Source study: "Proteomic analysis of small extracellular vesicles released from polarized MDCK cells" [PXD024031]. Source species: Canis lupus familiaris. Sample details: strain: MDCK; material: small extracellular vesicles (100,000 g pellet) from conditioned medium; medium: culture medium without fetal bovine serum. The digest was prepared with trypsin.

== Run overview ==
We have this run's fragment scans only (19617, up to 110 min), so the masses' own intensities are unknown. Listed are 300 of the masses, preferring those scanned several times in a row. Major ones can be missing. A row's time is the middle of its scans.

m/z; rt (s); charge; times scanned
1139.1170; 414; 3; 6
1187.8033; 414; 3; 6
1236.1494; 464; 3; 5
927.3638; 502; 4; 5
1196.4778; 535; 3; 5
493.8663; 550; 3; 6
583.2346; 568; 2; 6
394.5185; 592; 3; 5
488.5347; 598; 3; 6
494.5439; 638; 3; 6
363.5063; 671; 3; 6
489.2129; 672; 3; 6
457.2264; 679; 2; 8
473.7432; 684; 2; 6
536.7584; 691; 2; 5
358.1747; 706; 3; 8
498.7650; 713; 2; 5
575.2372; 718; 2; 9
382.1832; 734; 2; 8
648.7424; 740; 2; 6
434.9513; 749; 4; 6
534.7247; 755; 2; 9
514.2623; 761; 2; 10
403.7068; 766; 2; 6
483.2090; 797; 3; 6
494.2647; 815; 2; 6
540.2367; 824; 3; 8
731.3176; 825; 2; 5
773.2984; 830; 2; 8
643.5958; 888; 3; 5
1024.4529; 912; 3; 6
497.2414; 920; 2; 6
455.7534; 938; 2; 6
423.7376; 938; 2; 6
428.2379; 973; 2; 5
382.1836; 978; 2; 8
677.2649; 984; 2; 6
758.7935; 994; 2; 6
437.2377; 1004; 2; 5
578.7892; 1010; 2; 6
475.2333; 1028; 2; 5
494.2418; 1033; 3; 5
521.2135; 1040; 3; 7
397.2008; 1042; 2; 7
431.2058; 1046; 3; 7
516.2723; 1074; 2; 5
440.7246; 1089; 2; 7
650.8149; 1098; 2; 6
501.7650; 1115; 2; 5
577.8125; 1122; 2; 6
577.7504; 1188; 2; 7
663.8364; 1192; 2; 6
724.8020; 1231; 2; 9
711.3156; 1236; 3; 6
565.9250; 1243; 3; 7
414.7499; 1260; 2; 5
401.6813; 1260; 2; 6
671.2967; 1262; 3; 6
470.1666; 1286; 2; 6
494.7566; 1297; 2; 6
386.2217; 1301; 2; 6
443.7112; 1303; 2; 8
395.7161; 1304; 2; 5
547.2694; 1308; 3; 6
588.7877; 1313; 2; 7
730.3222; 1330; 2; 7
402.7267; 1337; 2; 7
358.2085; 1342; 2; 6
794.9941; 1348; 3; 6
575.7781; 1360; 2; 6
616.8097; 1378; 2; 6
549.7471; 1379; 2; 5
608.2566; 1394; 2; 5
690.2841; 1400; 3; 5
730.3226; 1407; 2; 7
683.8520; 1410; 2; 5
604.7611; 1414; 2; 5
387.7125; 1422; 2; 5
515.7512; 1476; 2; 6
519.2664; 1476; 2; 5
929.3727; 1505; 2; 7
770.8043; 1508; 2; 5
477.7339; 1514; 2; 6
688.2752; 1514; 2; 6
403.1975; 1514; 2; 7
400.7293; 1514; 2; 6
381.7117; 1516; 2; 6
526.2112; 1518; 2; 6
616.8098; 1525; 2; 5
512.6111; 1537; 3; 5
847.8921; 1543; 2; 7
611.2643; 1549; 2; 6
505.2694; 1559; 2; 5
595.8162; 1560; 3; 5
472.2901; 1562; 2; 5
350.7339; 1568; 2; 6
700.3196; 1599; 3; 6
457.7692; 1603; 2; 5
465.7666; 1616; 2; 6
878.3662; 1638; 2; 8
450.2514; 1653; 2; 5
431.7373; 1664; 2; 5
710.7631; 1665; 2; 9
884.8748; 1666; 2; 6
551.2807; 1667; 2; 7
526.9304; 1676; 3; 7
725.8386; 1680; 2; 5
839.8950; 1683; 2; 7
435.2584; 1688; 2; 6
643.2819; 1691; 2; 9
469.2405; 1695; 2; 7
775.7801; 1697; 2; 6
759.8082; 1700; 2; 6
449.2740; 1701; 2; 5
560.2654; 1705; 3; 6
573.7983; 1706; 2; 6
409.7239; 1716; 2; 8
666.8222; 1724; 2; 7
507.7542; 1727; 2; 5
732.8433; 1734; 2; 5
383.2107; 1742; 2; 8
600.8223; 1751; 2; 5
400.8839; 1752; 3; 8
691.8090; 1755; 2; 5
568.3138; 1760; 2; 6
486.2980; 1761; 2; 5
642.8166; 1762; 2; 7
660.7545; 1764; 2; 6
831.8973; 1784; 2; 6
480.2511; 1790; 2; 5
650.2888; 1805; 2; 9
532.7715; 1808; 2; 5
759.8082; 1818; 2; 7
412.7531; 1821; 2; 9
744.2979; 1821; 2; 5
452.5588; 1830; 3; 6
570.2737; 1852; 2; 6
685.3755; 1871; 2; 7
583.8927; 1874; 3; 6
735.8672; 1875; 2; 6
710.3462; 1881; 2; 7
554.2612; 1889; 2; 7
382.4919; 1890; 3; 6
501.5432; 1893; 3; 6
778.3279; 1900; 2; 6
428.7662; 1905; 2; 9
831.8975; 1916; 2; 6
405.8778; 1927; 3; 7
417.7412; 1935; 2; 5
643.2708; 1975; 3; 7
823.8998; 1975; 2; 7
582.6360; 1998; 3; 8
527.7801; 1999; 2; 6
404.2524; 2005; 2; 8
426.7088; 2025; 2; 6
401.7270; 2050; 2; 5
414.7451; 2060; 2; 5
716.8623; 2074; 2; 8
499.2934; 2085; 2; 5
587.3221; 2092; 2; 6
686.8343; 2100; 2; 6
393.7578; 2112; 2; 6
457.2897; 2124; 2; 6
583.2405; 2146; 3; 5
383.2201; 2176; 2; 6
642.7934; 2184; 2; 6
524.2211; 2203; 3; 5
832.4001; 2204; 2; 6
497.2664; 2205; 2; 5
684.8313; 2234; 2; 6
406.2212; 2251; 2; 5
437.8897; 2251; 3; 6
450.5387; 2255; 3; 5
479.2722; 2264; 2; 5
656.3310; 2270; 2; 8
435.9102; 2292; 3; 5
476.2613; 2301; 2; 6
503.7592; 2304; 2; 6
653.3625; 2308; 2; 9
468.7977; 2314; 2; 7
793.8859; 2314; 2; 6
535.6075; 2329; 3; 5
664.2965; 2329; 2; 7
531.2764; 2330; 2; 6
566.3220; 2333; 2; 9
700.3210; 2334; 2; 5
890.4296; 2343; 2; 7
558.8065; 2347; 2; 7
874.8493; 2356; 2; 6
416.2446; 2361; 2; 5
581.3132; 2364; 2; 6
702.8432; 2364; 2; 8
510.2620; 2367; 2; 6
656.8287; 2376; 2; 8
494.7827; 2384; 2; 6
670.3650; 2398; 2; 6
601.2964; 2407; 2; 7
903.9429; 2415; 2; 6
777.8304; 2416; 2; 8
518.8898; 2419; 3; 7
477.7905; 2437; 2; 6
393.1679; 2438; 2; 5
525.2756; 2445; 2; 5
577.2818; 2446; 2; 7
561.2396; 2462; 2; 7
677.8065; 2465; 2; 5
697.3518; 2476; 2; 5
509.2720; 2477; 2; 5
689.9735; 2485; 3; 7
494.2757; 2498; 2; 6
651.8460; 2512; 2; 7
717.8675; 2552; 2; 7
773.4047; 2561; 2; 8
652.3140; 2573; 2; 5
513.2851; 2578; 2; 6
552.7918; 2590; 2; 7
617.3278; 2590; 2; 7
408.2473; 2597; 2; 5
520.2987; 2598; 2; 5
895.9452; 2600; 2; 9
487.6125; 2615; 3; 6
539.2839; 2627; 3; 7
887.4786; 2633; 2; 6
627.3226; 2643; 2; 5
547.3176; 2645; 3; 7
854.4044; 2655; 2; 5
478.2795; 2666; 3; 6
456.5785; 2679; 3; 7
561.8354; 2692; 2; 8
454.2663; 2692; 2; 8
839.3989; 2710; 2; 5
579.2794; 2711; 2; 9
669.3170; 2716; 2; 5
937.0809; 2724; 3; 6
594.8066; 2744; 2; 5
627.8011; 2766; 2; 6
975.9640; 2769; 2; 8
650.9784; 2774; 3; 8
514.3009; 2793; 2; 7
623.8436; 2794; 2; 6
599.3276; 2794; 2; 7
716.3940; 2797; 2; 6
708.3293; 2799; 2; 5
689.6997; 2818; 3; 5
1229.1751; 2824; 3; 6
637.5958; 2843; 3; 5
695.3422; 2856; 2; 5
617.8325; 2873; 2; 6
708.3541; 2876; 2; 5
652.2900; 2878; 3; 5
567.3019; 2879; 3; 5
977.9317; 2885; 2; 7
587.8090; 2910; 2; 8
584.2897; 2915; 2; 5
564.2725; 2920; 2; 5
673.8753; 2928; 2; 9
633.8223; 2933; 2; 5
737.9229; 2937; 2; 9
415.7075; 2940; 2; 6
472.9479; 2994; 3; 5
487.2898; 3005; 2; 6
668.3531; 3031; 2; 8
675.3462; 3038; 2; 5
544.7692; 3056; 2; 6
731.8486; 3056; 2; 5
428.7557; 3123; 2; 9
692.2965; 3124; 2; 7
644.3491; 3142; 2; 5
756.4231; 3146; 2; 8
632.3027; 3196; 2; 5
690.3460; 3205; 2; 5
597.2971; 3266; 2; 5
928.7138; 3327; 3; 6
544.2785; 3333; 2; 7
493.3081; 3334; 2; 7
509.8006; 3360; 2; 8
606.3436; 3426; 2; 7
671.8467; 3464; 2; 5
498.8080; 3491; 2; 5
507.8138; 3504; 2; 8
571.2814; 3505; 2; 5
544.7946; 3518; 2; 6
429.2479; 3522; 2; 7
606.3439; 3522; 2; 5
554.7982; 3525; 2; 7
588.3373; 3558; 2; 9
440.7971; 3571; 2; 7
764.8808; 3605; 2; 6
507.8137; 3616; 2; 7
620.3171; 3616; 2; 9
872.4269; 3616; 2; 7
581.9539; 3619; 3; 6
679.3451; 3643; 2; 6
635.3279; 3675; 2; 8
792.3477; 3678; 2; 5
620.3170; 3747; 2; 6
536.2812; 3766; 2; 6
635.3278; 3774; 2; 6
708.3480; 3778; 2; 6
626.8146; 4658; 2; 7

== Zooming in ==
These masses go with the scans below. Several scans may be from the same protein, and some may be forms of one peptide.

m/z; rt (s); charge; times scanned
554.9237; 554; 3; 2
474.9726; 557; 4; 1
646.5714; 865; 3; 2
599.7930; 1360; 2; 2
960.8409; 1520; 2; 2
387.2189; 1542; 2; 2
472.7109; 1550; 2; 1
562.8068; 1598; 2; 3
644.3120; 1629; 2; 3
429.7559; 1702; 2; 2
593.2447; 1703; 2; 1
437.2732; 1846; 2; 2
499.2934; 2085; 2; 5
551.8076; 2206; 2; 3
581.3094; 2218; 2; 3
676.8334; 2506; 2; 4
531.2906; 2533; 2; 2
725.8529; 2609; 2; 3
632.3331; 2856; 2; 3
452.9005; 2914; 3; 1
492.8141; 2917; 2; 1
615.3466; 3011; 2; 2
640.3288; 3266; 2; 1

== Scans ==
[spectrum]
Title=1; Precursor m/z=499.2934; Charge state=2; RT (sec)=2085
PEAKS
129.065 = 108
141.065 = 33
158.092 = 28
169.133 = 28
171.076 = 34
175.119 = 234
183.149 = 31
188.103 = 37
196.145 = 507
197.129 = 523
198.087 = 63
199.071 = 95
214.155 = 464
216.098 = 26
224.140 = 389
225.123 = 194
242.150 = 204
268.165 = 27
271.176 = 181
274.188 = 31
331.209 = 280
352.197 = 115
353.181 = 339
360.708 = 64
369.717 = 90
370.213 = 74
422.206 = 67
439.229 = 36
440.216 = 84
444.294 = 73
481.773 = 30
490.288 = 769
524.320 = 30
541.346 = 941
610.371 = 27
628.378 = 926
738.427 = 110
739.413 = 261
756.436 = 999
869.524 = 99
Interpreted peaks: y1 +R 175.12; y2 +V 274.19; y3 +G 331.21; y4 +L 444.29; y5 +P 541.35; y5²⁺ 271.18; y6 +S 628.38; y7 +Q 756.44; y8 +L 869.52; b2 +QL 242.15; b3 +Q 370.21; y1-NH3 158.09; y5-NH3 524.32; y6-H2O 610.37; y7-H2O 738.43; y7-NH3 739.41; y7-H2O²⁺ 369.72; b2-H2O 224.14; b2-NH3 225.12; b3-H2O 352.20; b3-NH3 353.18; b4-H2O 439.23; b4-NH3 440.22; a2 214.16; parent-H2O²⁺ 490.29; int QS-CO 188.10; int QS-H2O 198.09; int QS 216.10; int PLG 268.17
Potential peptides: {"QLQSPLGVR": "firm, 99%"}

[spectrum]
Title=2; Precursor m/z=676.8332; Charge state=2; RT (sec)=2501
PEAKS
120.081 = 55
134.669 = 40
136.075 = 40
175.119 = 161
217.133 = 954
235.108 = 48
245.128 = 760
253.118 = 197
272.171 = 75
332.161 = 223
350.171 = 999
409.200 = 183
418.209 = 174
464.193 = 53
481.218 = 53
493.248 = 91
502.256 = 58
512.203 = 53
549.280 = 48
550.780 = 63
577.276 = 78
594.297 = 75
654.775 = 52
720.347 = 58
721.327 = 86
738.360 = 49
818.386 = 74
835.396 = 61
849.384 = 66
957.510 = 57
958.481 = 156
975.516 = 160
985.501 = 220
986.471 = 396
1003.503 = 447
Interpreted peaks: y2 +FS 253.12; y3 +P 350.17; y12²⁺ 577.28; b5 481.22; b6 +L 594.30; b8 +SG 738.36; b9 +P 835.40; b9²⁺ 418.21; b11 +PA 1003.50; b11²⁺ 502.26; b12²⁺ +P 550.78; y2-H2O 235.11; y3-H2O 332.16; b5-NH3 464.19; b8-H2O 720.35; b8-NH3 721.33; b9-NH3 818.39; b9-H2O²⁺ 409.20; b11-H2O 985.50; b11-NH3 986.47; b11-H2O²⁺ 493.25; int PF-CO 217.13; int PF 245.13; imm(F) 120.08
Potential peptides: {"QAGSHLSGPPAPFS": "firm, 99%"}

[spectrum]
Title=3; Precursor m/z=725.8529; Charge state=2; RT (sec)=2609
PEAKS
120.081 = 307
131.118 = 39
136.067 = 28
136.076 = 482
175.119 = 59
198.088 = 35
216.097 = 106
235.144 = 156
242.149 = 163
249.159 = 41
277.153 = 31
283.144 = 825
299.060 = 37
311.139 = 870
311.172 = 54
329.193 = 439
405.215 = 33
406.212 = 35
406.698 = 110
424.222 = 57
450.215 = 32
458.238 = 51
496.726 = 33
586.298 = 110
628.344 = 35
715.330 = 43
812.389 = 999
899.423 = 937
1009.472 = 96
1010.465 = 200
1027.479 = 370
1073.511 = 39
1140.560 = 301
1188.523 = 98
Interpreted peaks: y1 +R 175.12; y3 +PG 329.19; y4 +E 458.24; y5 +Q 586.30; y6 +E 715.33; y7 +P 812.39; y7²⁺ 406.70; y8 +S 899.42; y8²⁺ 450.22; y9 +Q 1027.48; y10 +L 1140.56; b2 +FY 311.14; b3 +L 424.22; y9-H2O 1009.47; b3-H2O 406.21; a2 283.14; int QS-H2O 198.09; int QS 216.10; int LQ 242.15; int YL-CO 249.16; int YL 277.15; int YLQ 405.22; imm(F) 120.08; imm(Y) 136.08
Potential peptides: {"FYLQSPEQEPGR": "firm, 99%"}

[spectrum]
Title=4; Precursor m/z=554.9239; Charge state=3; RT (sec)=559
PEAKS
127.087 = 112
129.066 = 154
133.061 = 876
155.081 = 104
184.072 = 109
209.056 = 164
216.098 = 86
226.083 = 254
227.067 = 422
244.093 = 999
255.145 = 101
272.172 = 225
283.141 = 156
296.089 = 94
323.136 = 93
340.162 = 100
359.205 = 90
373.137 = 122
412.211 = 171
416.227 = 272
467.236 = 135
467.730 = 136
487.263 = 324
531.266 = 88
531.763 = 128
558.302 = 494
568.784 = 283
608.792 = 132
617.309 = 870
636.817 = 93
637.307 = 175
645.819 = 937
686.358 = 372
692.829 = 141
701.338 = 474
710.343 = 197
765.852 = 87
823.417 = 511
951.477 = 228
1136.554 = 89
Interpreted peaks: y2 +PR 272.17; y3 +S 359.21; y4 +G 416.23; y5 +A 487.26; y6 +A 558.30; y7 +Q 686.36; y8 +H 823.42; y8²⁺ 412.21; y9 +Q 951.48; y11 +GQ 1136.55; y11²⁺ 568.78; y12²⁺ +P 617.31; y13²⁺ +G 645.82; y14²⁺ +E 710.34; b2 +DQ 244.09; b3 +E 373.14; y2-NH3 255.15; y9-H2O²⁺ 467.24; y9-NH3²⁺ 467.73; y10-H2O²⁺ 531.27; y10-NH3²⁺ 531.76; y12-NH3²⁺ 608.79; y13-H2O²⁺ 636.82; y13-NH3²⁺ 637.31; y14-H2O²⁺ 701.34; y15-NH3²⁺ 765.85; b2-H2O 226.08; b2-NH3 227.07; a2 216.10; int GP-CO 127.09; int AG 129.07; int GP 155.08; int PGQ 283.14; int GPGQ 340.16
Potential peptides: {"DQEGPGQQHQAAGSPR": "firm, 99%"}

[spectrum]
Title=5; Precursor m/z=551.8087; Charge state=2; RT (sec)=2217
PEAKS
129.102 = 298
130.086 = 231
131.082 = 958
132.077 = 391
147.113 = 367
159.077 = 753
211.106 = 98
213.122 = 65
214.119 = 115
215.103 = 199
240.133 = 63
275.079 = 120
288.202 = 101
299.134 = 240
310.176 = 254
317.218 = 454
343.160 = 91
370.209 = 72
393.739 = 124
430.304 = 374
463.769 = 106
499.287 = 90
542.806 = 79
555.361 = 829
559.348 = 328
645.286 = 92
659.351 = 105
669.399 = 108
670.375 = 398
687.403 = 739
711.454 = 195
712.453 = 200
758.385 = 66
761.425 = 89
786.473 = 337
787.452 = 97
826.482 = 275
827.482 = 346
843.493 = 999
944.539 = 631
Interpreted peaks: y1 +K 147.11; y3 +GL 317.22; y4 +L 430.30; y5 +E 559.35; y6 +Q 687.40; y7 +V 786.47; y7²⁺ 393.74; y8 +G 843.49; y9 +T 944.54; b2 +SA 159.08; y1-H2O 129.10; y1-NH3 130.09; y6-H2O 669.40; y6-NH3 670.38; y9-H2O²⁺ 463.77; y10-H2O²⁺ 499.29; b4-H2O 299.13; a2 131.08; parent-H2O²⁺ 542.81
Potential peptides: {"SATGVQELGLK": "firm, 99%"}

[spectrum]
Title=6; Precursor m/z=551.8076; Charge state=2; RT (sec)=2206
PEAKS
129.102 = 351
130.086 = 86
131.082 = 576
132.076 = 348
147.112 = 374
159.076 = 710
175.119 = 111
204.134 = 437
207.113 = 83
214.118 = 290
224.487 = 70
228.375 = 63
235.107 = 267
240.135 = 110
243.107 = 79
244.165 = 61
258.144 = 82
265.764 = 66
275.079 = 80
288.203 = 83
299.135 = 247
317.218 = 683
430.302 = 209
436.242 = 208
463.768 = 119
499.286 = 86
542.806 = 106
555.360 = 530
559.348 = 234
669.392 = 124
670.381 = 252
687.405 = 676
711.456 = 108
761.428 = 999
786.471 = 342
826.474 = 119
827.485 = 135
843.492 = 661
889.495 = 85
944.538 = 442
The same precursor as scan 5 and at about the same time. The peaks in common include that scan's y1, y3, y4, y5, y6, y7, y8 and y9.
Interpreted peaks: y1 +K 147.11; y3 +GL 317.22; y4 +L 430.30; y5 +E 559.35; y6 +Q 687.41; y7 +V 786.47; y8 +G 843.49; y9 +T 944.54; b2 +SA 159.08; y1-H2O 129.10; y1-NH3 130.09; y6-H2O 669.39; y6-NH3 670.38; y8-NH3 826.47; y9-H2O²⁺ 463.77; y10-H2O²⁺ 499.29; b4-H2O 299.14; a2 131.08; parent-H2O²⁺ 542.81; int TGV-H2O 240.14; int TGV 258.14
Potential peptides: {"SATGVQELGLK": "firm, 99%"}

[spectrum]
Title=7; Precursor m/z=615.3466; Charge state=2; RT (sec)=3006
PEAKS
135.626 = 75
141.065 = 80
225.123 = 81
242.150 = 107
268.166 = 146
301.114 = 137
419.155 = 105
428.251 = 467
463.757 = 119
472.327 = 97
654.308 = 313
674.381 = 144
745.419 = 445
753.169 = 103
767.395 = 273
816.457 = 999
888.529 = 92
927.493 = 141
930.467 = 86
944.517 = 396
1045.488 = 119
Interpreted peaks: y4 472.33; y6 +SD 674.38; y7 +A 745.42; y8 +A 816.46; y9 +Q 944.52; y9-NH3 927.49; y9-H2O²⁺ 463.76; b3-H2O 268.17; int LQ 242.15
Potential peptides: {"ATLQAASDILAR": "good, 90%"}

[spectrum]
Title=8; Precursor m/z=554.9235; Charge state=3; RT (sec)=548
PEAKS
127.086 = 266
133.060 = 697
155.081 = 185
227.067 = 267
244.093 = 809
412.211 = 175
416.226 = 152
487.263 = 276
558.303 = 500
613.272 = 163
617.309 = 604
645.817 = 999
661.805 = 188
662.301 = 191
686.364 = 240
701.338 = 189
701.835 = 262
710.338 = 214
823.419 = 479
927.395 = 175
The same precursor as scan 4 and at about the same time. The peaks in common include scan 4's y5, y6, y7, y8, y8²⁺, y12²⁺, y13²⁺ and y14²⁺.
Interpreted peaks: y4 416.23; y5 +A 487.26; y6 +A 558.30; y7 +Q 686.36; y8 +H 823.42; y8²⁺ 412.21; y12²⁺ 617.31; y13²⁺ +G 645.82; y14²⁺ +E 710.34; b2 +DQ 244.09; y14-H2O²⁺ 701.34; y14-NH3²⁺ 701.84; b2-NH3 227.07; int GP-CO 127.09; int GP 155.08
Potential peptides: {"DQEGPGQQHQAAGSPR": "firm, 99%"}

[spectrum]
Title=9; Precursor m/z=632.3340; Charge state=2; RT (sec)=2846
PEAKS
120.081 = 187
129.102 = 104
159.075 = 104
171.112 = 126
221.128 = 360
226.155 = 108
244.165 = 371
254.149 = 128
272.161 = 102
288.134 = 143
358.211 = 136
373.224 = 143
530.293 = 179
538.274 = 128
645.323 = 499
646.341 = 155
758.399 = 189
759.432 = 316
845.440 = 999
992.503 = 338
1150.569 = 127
Interpreted peaks: y2 +PK 244.17; y3 +N 358.21; y5 +AT 530.29; y6 +D 645.32; y7 +L 758.40; y8 +S 845.44; y9 +F 992.50; y11 +GT 1150.57; b2 +LG 171.11; b3 +T 272.16; y1-H2O 129.10; y2-H2O 226.16; y10-H2O²⁺ 538.27; b3-H2O 254.15; int GT 159.08; imm(F) 120.08
Potential peptides: {"LGTFSLDATNPK": "firm, 99%"}

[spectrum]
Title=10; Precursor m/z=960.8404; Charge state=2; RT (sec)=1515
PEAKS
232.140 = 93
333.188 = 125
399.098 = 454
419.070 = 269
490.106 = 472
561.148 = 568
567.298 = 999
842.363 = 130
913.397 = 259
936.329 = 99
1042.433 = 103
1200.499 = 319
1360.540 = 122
Interpreted peaks: y2 +GR 232.14; y3 +T 333.19; y5 +PH 567.30; y7 +C(+57.02)D 842.36; y8 +A 913.40; y9 +E 1042.43; y11 +GT 1200.50; y12 +C(+57.02) 1360.54; b3 +C(+39.99)DC(+57.02) 419.07; b4 +A 490.11; b5 +A 561.15
Potential peptides: {"C(+39.99)DC(+57.02)AAC(+57.02)GTEAC(+57.02)DPHTGR": "fair, 75%", "other": "speculative, 25%"}

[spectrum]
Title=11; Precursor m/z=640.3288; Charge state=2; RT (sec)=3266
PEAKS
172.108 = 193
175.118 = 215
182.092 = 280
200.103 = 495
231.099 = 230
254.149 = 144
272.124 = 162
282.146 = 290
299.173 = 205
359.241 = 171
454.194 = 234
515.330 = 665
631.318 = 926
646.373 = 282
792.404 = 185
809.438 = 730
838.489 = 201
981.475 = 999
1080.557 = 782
Interpreted peaks: y1 +R 175.12; y3 +AL 359.24; y5 +GV 515.33; y6 +M 646.37; y7 +Y 809.44; y9 +GD 981.48; y10 +V 1080.56; b2 +QA 200.10; b3 +V 299.17; y7-NH3 792.40; b2-H2O 182.09; b3-NH3 282.15; b5-NH3 454.19; a2 172.11; parent-H2O²⁺ 631.32; int VGD 272.12
Potential peptides: {"QAVGDYMGVALR": "firm, 99%"}

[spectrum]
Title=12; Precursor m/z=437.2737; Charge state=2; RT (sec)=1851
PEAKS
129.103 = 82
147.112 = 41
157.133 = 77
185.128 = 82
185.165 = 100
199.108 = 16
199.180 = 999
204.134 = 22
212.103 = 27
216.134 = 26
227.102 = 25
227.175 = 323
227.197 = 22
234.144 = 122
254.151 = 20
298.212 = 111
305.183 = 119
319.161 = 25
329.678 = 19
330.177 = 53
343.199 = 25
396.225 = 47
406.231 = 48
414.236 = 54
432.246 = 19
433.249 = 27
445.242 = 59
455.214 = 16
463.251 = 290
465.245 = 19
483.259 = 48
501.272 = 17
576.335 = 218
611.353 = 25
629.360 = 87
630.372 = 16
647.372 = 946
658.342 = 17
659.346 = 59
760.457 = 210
Interpreted peaks: y1 +K 147.11; y2 +S 234.14; y3 +A 305.18; y4 +T 406.23; y5 +G 463.25; y6 +L 576.34; y7 +A 647.37; y8 +L 760.46; b2 +LL 227.18; b3 +A 298.21; y1-H2O 129.10; y2-H2O 216.13; y5-H2O 445.24; y7-H2O 629.36; a2 199.18; int LA-CO 157.13; int LA 185.13; int ALGT 343.20
Potential peptides: {"LLALGTASK": "firm, 99%"}

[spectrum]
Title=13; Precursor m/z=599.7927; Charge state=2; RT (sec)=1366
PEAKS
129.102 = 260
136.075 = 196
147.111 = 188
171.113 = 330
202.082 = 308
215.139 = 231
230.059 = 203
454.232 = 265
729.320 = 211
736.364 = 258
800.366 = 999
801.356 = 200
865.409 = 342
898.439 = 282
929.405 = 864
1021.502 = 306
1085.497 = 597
Interpreted peaks: y1 +K 147.11; y4 +GSY 454.23; y6 +QM(+15.99) 729.32; y7 +A 800.37; y8 +E 929.41; y10 +GV 1085.50; b2 +IG 171.11; y1-H2O 129.10; y7-CH4SO 736.36; y8-CH4SO 865.41; y10-CH4SO 1021.50; imm(Y) 136.08
Potential peptides: {"IGVEAQM(+15.99)GSYK": "firm, 99%"}

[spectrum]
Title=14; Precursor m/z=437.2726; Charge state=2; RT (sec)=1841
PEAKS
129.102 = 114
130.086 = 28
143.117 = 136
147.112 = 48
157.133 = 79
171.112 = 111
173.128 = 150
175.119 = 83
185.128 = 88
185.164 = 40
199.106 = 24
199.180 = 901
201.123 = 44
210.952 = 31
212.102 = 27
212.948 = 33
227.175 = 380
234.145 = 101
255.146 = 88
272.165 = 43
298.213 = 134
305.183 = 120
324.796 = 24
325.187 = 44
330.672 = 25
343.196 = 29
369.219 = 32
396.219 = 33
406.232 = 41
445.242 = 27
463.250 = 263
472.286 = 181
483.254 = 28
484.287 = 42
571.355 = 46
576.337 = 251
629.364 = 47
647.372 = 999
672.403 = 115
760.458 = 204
Same precursor as scan 12 and at about the same time. Shared peaks include scan 12's y1, y2, y3, y4, y5, y6, y7 and y8.
Interpreted peaks: y1 +K 147.11; y2 +S 234.15; y3 +A 305.18; y4 +T 406.23; y5 +G 463.25; y6 +L 576.34; y7 +A 647.37; y8 +L 760.46; b2 +LL 227.18; b3 +A 298.21; y1-H2O 129.10; y1-NH3 130.09; y5-H2O 445.24; y7-H2O 629.36; a2 199.18; int LG-CO 143.12; int LA-CO 157.13; int LG 171.11; int LA 185.13; int ALGT 343.20
Potential peptides: {"LLALGTASK": "firm, 99%"}

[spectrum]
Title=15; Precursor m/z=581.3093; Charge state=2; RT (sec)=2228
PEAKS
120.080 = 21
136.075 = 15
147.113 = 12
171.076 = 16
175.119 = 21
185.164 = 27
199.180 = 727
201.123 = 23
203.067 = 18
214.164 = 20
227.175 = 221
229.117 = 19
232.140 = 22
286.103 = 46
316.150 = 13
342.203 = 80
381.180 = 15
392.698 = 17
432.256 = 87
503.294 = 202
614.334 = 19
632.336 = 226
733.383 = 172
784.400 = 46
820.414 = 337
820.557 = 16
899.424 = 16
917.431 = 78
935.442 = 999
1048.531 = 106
Interpreted peaks: y1 +R 175.12; y2 +G 232.14; y4 +SL 432.26; y5 +A 503.29; y6 +E 632.34; y7 +T 733.38; y8 +S 820.41; y9 +D 935.44; y10 +L 1048.53; b2 +LL 227.18; b3 +D 342.20; y9-H2O 917.43; a2 199.18; int SL 201.12; int DS 203.07; int LD 229.12; int LDS 316.15
Potential peptides: {"LLDSTEASLGR": "firm, 99%"}

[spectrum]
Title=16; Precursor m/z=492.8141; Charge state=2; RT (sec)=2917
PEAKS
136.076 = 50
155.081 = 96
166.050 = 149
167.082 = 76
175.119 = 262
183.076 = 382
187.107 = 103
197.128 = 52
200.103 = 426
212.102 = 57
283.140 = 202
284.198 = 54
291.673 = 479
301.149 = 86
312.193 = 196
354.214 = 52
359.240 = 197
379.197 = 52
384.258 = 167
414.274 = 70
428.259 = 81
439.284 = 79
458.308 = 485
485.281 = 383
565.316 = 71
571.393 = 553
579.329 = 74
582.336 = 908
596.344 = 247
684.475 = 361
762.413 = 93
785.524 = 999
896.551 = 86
Interpreted peaks: y1 +R 175.12; y3 +AI 359.24; y4 +V 458.31; y5 +L 571.39; y6 +L 684.48; y7 +T 785.52; b2 +AQ 200.10; b3 +T 301.15; y7-H2O²⁺ 384.26; y8-NH3 896.55; b2-NH3 183.08; b3-H2O 283.14; int LVA 284.20
Potential peptides: {"AQTLLVAIR": "firm, 99%"}
Another precursor seems to contribute: TPIVGQPSIPGGPVR, 3+, precursor 492.28. Ions: b3 312.19; y4 428.26; y5 485.28; y6 582.34

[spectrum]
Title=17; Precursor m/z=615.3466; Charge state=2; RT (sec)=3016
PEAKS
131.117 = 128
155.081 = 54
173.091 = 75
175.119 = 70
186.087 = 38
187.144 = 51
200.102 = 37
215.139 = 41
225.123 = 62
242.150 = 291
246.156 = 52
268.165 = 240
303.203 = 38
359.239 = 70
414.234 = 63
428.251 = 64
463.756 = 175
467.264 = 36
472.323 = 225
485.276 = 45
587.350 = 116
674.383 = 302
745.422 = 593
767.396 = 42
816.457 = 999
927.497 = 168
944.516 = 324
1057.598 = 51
Same precursor as scan 7 and at about the same time. The peaks in common include scan 7's y4, y6, y7, y8 and y9.
Interpreted peaks: y1 +R 175.12; y2 +A 246.16; y3 +L 359.24; y4 +I 472.32; y5 +D 587.35; y6 +S 674.38; y7 +A 745.42; y8 +A 816.46; y9 +Q 944.52; y10 +L 1057.60; b2 +AT 173.09; b4 +LQ 414.23; b5 +A 485.28; y9-NH3 927.50; y9-H2O²⁺ 463.76; b2-H2O 155.08; b3-H2O 268.17; b5-H2O 467.26; int TL-CO 187.14; int QA 200.10; int TL 215.14; int LQ 242.15
Potential peptides: {"ATLQAASDILAR": "firm, 99%"}

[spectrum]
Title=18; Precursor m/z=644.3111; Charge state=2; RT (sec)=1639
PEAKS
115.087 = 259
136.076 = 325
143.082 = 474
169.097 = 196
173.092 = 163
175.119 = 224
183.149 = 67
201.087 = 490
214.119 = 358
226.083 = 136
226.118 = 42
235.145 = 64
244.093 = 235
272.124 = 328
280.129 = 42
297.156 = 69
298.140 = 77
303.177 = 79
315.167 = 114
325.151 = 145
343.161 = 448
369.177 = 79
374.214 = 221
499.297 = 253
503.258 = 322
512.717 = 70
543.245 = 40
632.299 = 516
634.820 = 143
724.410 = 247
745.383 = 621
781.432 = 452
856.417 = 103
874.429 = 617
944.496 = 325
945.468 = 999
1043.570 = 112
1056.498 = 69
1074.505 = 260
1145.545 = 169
Interpreted peaks: y1 +R 175.12; y2 +Q 303.18; y3 +A 374.21; y4 +E 503.26; y5 +E 632.30; y6 +L 745.38; y7 +E 874.43; y8 +A 945.47; y9 +E 1074.51; y10 +A 1145.55; b2 +AA 143.08; b3 +A 214.12; b4 +E 343.16; b6 +AE 543.25; y7-H2O 856.42; y9-H2O 1056.50; b4-H2O 325.15; a2 115.09; a4 315.17; int AE-CO 173.09; int AE 201.09; int AAE 272.12
Potential peptides: {"AAAEAELEEAQR": "firm, 99%"}

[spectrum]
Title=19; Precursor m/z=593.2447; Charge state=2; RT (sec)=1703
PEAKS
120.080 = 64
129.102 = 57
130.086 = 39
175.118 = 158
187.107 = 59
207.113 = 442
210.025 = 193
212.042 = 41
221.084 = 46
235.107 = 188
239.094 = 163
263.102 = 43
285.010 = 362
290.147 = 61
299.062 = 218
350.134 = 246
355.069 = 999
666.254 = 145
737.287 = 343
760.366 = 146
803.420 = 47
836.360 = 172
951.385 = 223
Interpreted peaks: y1 +R 175.12; y2 +D 290.15; y5 +TC(+57.02)D 666.25; y6 +A 737.29; y7 +V 836.36; y8 +D 951.39; b2 +SF 235.11; b3 +D 350.13; a2 207.11; int FD 263.10; imm(F) 120.08
Potential peptides: {"SFDVATC(+57.02)DDR": "firm, 99%"}

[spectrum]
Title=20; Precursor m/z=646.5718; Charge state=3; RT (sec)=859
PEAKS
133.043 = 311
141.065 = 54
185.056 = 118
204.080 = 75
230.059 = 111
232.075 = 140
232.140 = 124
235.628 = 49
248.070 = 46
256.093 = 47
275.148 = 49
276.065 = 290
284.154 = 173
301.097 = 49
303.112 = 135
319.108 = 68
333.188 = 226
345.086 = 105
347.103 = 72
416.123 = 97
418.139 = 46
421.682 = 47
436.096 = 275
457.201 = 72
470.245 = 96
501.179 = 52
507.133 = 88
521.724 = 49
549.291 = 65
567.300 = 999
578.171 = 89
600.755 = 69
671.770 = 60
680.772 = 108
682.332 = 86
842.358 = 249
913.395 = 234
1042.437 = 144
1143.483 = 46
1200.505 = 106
Interpreted peaks: y2 +GR 232.14; y3 +T 333.19; y4 +H 470.25; y4²⁺ 235.63; y5 +P 567.30; y5²⁺ 284.15; y6 +D 682.33; y7 +C(+57.02) 842.36; y7²⁺ 421.68; y8 +A 913.40; y8²⁺ 457.20; y9 +E 1042.44; y9²⁺ 521.72; y10 +T 1143.48; y11 +G 1200.51; y11²⁺ 600.76; y12²⁺ +C(+57.02) 680.77; b2 +C(+57.02)D 276.07; b3 +C(+57.02) 436.10; b4 +A 507.13; b5 +A 578.17; y5-H2O 549.29; y5-H2O²⁺ 275.15; y12-H2O²⁺ 671.77; a1 133.04; a2 248.07; int C(+57.02)A-CO 204.08; int C(+57.02)A 232.08; int C(+57.02)GT-H2O 301.10; int C(+57.02)AA 303.11; int C(+57.02)GT 319.11; int DC(+57.02)A 347.10; int DC(+57.02)AA 418.14
Potential peptides: {"C(+57.02)DC(+57.02)AAC(+57.02)GTEAC(+57.02)DPHTGR": "firm, 99%"}

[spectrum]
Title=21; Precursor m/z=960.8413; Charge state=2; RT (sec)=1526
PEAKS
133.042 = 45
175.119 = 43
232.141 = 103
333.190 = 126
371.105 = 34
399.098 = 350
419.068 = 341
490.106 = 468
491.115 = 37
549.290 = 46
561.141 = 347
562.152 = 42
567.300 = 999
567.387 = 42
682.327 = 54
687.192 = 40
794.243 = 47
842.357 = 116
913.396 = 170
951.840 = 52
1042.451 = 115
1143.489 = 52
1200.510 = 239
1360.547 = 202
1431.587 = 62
Against scan 20, this peptide measures about 17.03 Da lighter. The peaks in common include scan 20's y3, y5, y6, y7, y8, y9, y10 and y11. Shifted by that mass: that scan's b3 to 419.07, b4 to 490.11, b5 to 561.14.
Interpreted peaks: y1 +R 175.12; y2 +G 232.14; y3 +T 333.19; y5 +PH 567.30; y6 +D 682.33; y7 +C(+57.02) 842.36; y8 +A 913.40; y9 +E 1042.45; y10 +T 1143.49; y11 +G 1200.51; y12 +C(+57.02) 1360.55; y13 +A 1431.59; b3 +C(+39.99)DC(+57.02) 419.07; b4 +A 490.11; b5 +A 561.14; y5-H2O 549.29; parent-H2O²⁺ 951.84; imm(C(cam)) 133.04
Potential peptides: {"C(+39.99)DC(+57.02)AAC(+57.02)GTEAC(+57.02)DPHTGR": "fair, 75%", "other": "speculative, 25%"}

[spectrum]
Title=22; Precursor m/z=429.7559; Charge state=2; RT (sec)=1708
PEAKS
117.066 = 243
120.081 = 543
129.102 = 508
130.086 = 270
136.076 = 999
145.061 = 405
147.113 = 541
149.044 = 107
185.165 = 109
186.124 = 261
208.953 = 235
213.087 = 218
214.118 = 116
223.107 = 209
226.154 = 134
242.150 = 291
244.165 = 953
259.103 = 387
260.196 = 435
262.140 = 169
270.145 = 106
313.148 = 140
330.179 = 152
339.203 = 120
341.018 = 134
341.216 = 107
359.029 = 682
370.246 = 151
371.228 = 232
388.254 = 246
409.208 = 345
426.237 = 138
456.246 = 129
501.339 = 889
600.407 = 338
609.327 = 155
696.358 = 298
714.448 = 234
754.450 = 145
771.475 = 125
Interpreted peaks: y1 +K 147.11; y2 +L 260.20; y3 +Q 388.25; y4 +L 501.34; y5 +V 600.41; y6 +N 714.45; y7 +G 771.48; b2 +SG 145.06; b3 +N 259.10; y1-H2O 129.10; y1-NH3 130.09; y3-H2O 370.25; y3-NH3 371.23; y7-NH3 754.45; a2 117.07; int VLQ 341.22
Potential peptides: {"SGNVLQLK": "firm, 99%"}

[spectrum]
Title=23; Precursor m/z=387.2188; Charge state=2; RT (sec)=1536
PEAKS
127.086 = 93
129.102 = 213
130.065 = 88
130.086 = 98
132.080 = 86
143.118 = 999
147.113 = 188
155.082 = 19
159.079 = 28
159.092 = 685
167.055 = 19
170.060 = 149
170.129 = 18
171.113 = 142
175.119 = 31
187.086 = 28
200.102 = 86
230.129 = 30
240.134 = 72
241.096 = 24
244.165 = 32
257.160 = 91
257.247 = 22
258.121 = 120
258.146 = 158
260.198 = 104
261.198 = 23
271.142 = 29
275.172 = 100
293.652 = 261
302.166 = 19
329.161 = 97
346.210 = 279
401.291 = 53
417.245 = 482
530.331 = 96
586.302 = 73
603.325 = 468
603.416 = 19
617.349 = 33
Interpreted peaks: y1 +K 147.11; y2 +Q 275.17; y3 +A 346.21; y4 +A 417.25; y5 +W 603.33; y5²⁺ 302.17; b2 +GL 171.11; y1-H2O 129.10; y1-NH3 130.09; y2-H2O 257.16; y2-NH3 258.15; y5-NH3 586.30; y5-NH3²⁺ 293.65; a2 143.12; int AQ 200.10; int AAQ 271.14; int WAA 329.16; imm(W) 159.09
Potential peptides: {"GLWAAQK": "firm, 99%"}

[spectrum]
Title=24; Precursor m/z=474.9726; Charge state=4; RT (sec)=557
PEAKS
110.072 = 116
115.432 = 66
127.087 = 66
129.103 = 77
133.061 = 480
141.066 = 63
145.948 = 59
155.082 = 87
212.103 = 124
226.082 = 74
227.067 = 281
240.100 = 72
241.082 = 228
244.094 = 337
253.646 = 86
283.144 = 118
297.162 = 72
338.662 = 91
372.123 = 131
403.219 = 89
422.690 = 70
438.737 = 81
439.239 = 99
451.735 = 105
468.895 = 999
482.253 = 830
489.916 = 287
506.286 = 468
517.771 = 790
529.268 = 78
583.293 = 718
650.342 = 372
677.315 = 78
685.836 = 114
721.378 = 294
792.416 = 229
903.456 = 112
Relative to scan 4, the neutral mass is about 234.11 Da heavier. The peaks in common include that scan's b2. Moved by the same mass, divided by the ion's charge: scan 4's y2 to 506.29 (y4 here), y4 to 650.34 (y6 here), y5 to 721.38 (y7 here), y6 to 792.42 (y8 here), y8²⁺ to 529.27 (y10²⁺ here).
Interpreted peaks: y4 506.29; y4²⁺ 253.65; y5²⁺ +S 297.16; y6 +G 650.34; y7 +A 721.38; y8 +A 792.42; y10²⁺ +HQ 529.27; y13²⁺ +GQQ 685.84; y14³⁺ +P 489.92; b2 +DQ 244.09; y9-NH3 903.46; y9-H2O²⁺ 451.74; y13-NH3²⁺ 677.32; b2-H2O 226.08; b2-NH3 227.07; int GPG 212.10; int PGQ 283.14; imm(H) 110.07
Potential peptides: {"DQEGPGQQHQAAGSPRPH": "firm, 99%"}

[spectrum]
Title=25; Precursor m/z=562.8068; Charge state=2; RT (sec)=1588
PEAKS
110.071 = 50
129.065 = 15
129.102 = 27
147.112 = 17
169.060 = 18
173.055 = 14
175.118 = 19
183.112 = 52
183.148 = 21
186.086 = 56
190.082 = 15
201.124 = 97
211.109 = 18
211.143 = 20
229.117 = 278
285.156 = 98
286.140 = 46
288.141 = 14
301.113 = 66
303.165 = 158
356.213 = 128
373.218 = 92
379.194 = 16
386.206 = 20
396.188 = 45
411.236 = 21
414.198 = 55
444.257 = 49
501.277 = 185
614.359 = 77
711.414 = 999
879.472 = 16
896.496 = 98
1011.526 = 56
Interpreted peaks: y1 +R 175.12; y3 +PT 373.22; y4 +A 444.26; y5 +G 501.28; y6 +L 614.36; y7 +P 711.41; y7²⁺ 356.21; y9 +GQ 896.50; y10 +D 1011.53; b2 +LD 229.12; b3 +G 286.14; b4 +Q 414.20; y8-H2O²⁺ 411.24; y9-NH3 879.47; b2-H2O 211.11; b4-H2O 396.19; a2 201.12; a4 386.21; int GA 129.07; int DG 173.06; int PL-CO 183.15; int GQ 186.09; int PL 211.14; int DGQ 301.11
Potential peptides: {"LDGQPLGAPTR": "firm, 99%"}

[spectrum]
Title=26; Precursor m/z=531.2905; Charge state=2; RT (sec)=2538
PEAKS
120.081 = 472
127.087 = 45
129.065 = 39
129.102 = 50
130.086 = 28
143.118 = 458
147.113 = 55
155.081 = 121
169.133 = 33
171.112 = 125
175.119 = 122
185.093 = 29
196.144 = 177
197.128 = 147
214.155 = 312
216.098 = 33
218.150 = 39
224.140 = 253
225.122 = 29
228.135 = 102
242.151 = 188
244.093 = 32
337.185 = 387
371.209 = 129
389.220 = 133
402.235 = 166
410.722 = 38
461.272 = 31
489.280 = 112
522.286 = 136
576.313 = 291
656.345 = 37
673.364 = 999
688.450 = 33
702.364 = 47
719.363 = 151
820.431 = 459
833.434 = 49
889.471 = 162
Interpreted peaks: y1 +R 175.12; y5 489.28; y6 +S 576.31; y7 +P 673.36; y7²⁺ 337.19; y8 +F 820.43; y8²⁺ 410.72; b2 +QL 242.15; b3 +F 389.22; y7-NH3 656.35; b2-H2O 224.14; b2-NH3 225.12; b3-H2O 371.21; a2 214.16; parent-H2O²⁺ 522.29; int PS 185.09; imm(F) 120.08
Potential peptides: {"QLFPSGGSIR": "firm, 99%"}

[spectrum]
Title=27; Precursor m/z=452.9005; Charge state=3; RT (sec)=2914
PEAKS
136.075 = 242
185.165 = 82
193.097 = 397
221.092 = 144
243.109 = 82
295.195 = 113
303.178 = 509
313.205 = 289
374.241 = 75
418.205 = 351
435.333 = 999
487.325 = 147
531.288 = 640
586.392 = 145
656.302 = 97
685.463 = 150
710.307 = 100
Interpreted peaks: y3 +AGR 303.18; y4 +D 418.21; y5 +L 531.29; b2 +NQ 243.11; b6 656.30; b7-NH3 710.31
Potential peptides: {"NQDLGQAVLDAGR": "good, 90%"}

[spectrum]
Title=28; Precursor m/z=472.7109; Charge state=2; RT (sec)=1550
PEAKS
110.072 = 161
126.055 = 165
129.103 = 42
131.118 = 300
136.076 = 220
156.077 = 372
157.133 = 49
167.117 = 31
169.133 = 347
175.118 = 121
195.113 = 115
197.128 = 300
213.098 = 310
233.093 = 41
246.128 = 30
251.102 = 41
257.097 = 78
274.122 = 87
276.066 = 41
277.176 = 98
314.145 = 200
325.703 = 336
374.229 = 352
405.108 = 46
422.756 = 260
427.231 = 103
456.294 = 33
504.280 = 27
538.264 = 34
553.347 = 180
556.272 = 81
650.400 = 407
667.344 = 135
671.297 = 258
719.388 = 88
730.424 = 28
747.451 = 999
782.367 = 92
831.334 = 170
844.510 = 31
Interpreted peaks: y1 +H 156.08; y2 +G 213.10; y3 +T 314.15; y4 +L 427.23; y5 +E 556.27; y6 +D 671.30; y7 +C(+57.02) 831.33; b2 +LC(+57.02) 274.12; y5-H2O 538.26; a2 246.13; int C(+57.02)DE 405.11; imm(H) 110.07
Potential peptides: {"LC(+57.02)DELTGH": "firm, 99%"}

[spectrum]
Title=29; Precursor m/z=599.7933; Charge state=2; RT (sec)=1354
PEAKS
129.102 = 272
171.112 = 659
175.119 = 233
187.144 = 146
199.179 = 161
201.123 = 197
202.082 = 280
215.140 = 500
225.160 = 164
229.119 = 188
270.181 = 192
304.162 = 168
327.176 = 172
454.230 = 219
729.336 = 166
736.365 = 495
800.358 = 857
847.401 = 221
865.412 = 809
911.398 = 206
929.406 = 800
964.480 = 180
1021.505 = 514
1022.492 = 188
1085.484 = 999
Same precursor as scan 13 and at about the same time. Shared peaks include that scan's b2, y4, y6, y7, y8 and y10.
Interpreted peaks: y4 454.23; y6 +QM(+15.99) 729.34; y7 +A 800.36; y8 +E 929.41; y10 +GV 1085.48; b2 +IG 171.11; b3 +V 270.18; y1-H2O 129.10; y7-CH4SO 736.37; y8-H2O 911.40; y9-CH4SO 964.48; int VE-CO 201.12; int VE 229.12
Potential peptides: {"IGVEAQM(+15.99)GSYK": "firm, 99%"}

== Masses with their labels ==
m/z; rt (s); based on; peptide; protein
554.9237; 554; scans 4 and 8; DQEGPGQQHQAAGSPR; LAMA5
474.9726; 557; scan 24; DQEGPGQQHQAAGSPRPH; LAMA5
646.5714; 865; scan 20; C(+57.02)DC(+57.02)AAC(+57.02)GTEAC(+57.02)DPHTGR; LAMA5
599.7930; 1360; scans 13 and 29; IGVEAQM(+15.99)GSYK; LAMA5
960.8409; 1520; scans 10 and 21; C(+39.99)DC(+57.02)AAC(+57.02)GTEAC(+57.02)DPHTGR (uncertain); LAMA5, if the peptide is right
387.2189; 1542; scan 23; GLWAAQK; LAMA5
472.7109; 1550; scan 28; LC(+57.02)DELTGH; LAMA5
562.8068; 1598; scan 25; LDGQPLGAPTR; LAMA5
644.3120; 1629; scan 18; AAAEAELEEAQR; LAMA5
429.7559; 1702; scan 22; SGNVLQLK; LAMA5
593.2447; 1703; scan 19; SFDVATC(+57.02)DDR; ST14
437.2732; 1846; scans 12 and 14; LLALGTASK; LAMA5
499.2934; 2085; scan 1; QLQSPLGVR; LAMA5
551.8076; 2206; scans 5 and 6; SATGVQELGLK; ST14
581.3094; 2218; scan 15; LLDSTEASLGR; LAMA5
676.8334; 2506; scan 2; QAGSHLSGPPAPFS; LAMA5
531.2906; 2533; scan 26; QLFPSGGSIR; LAMA5
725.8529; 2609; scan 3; FYLQSPEQEPGR; LAMA5
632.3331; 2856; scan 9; LGTFSLDATNPK; LAMA5
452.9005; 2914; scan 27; NQDLGQAVLDAGR; LAMA5
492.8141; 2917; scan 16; AQTLLVAIR; LAMA5
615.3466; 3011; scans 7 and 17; ATLQAASDILAR; LAMA5
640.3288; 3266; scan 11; QAVGDYMGVALR; LAMA5

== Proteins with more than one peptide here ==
- Scans 1, 2, 3, 4, 7, 8, 9, 11, 12, 13, 14, 15, 16, 17, 18, 20, 22, 23, 24, 25, 26, 27, 28 and 29: 20 peptides of Laminin subunit alpha-5 (LAMA5, A0A8C0Z4K3). These scans cover residues 1325-1332, 1447-1458, 1897-1913, 2092-2100, 2138-2157, 2210-2221, 2302-2313, 2543-2555, 2638-2649, 2663-2674, 2828-2838, 2898-2906, 2963-2972, 3189-3195, 3329-3346, 3378-3388, 3493-3500 and 3595-3608 of its 3608 residues. Scans 10 and 21 may belong here too.
- Scans 5, 6 and 19: 2 peptides of ST14 transmembrane serine protease matriptase (ST14, A0A8I3MZ27). These scans cover residues 265-274 and 688-698 of its 948 residues.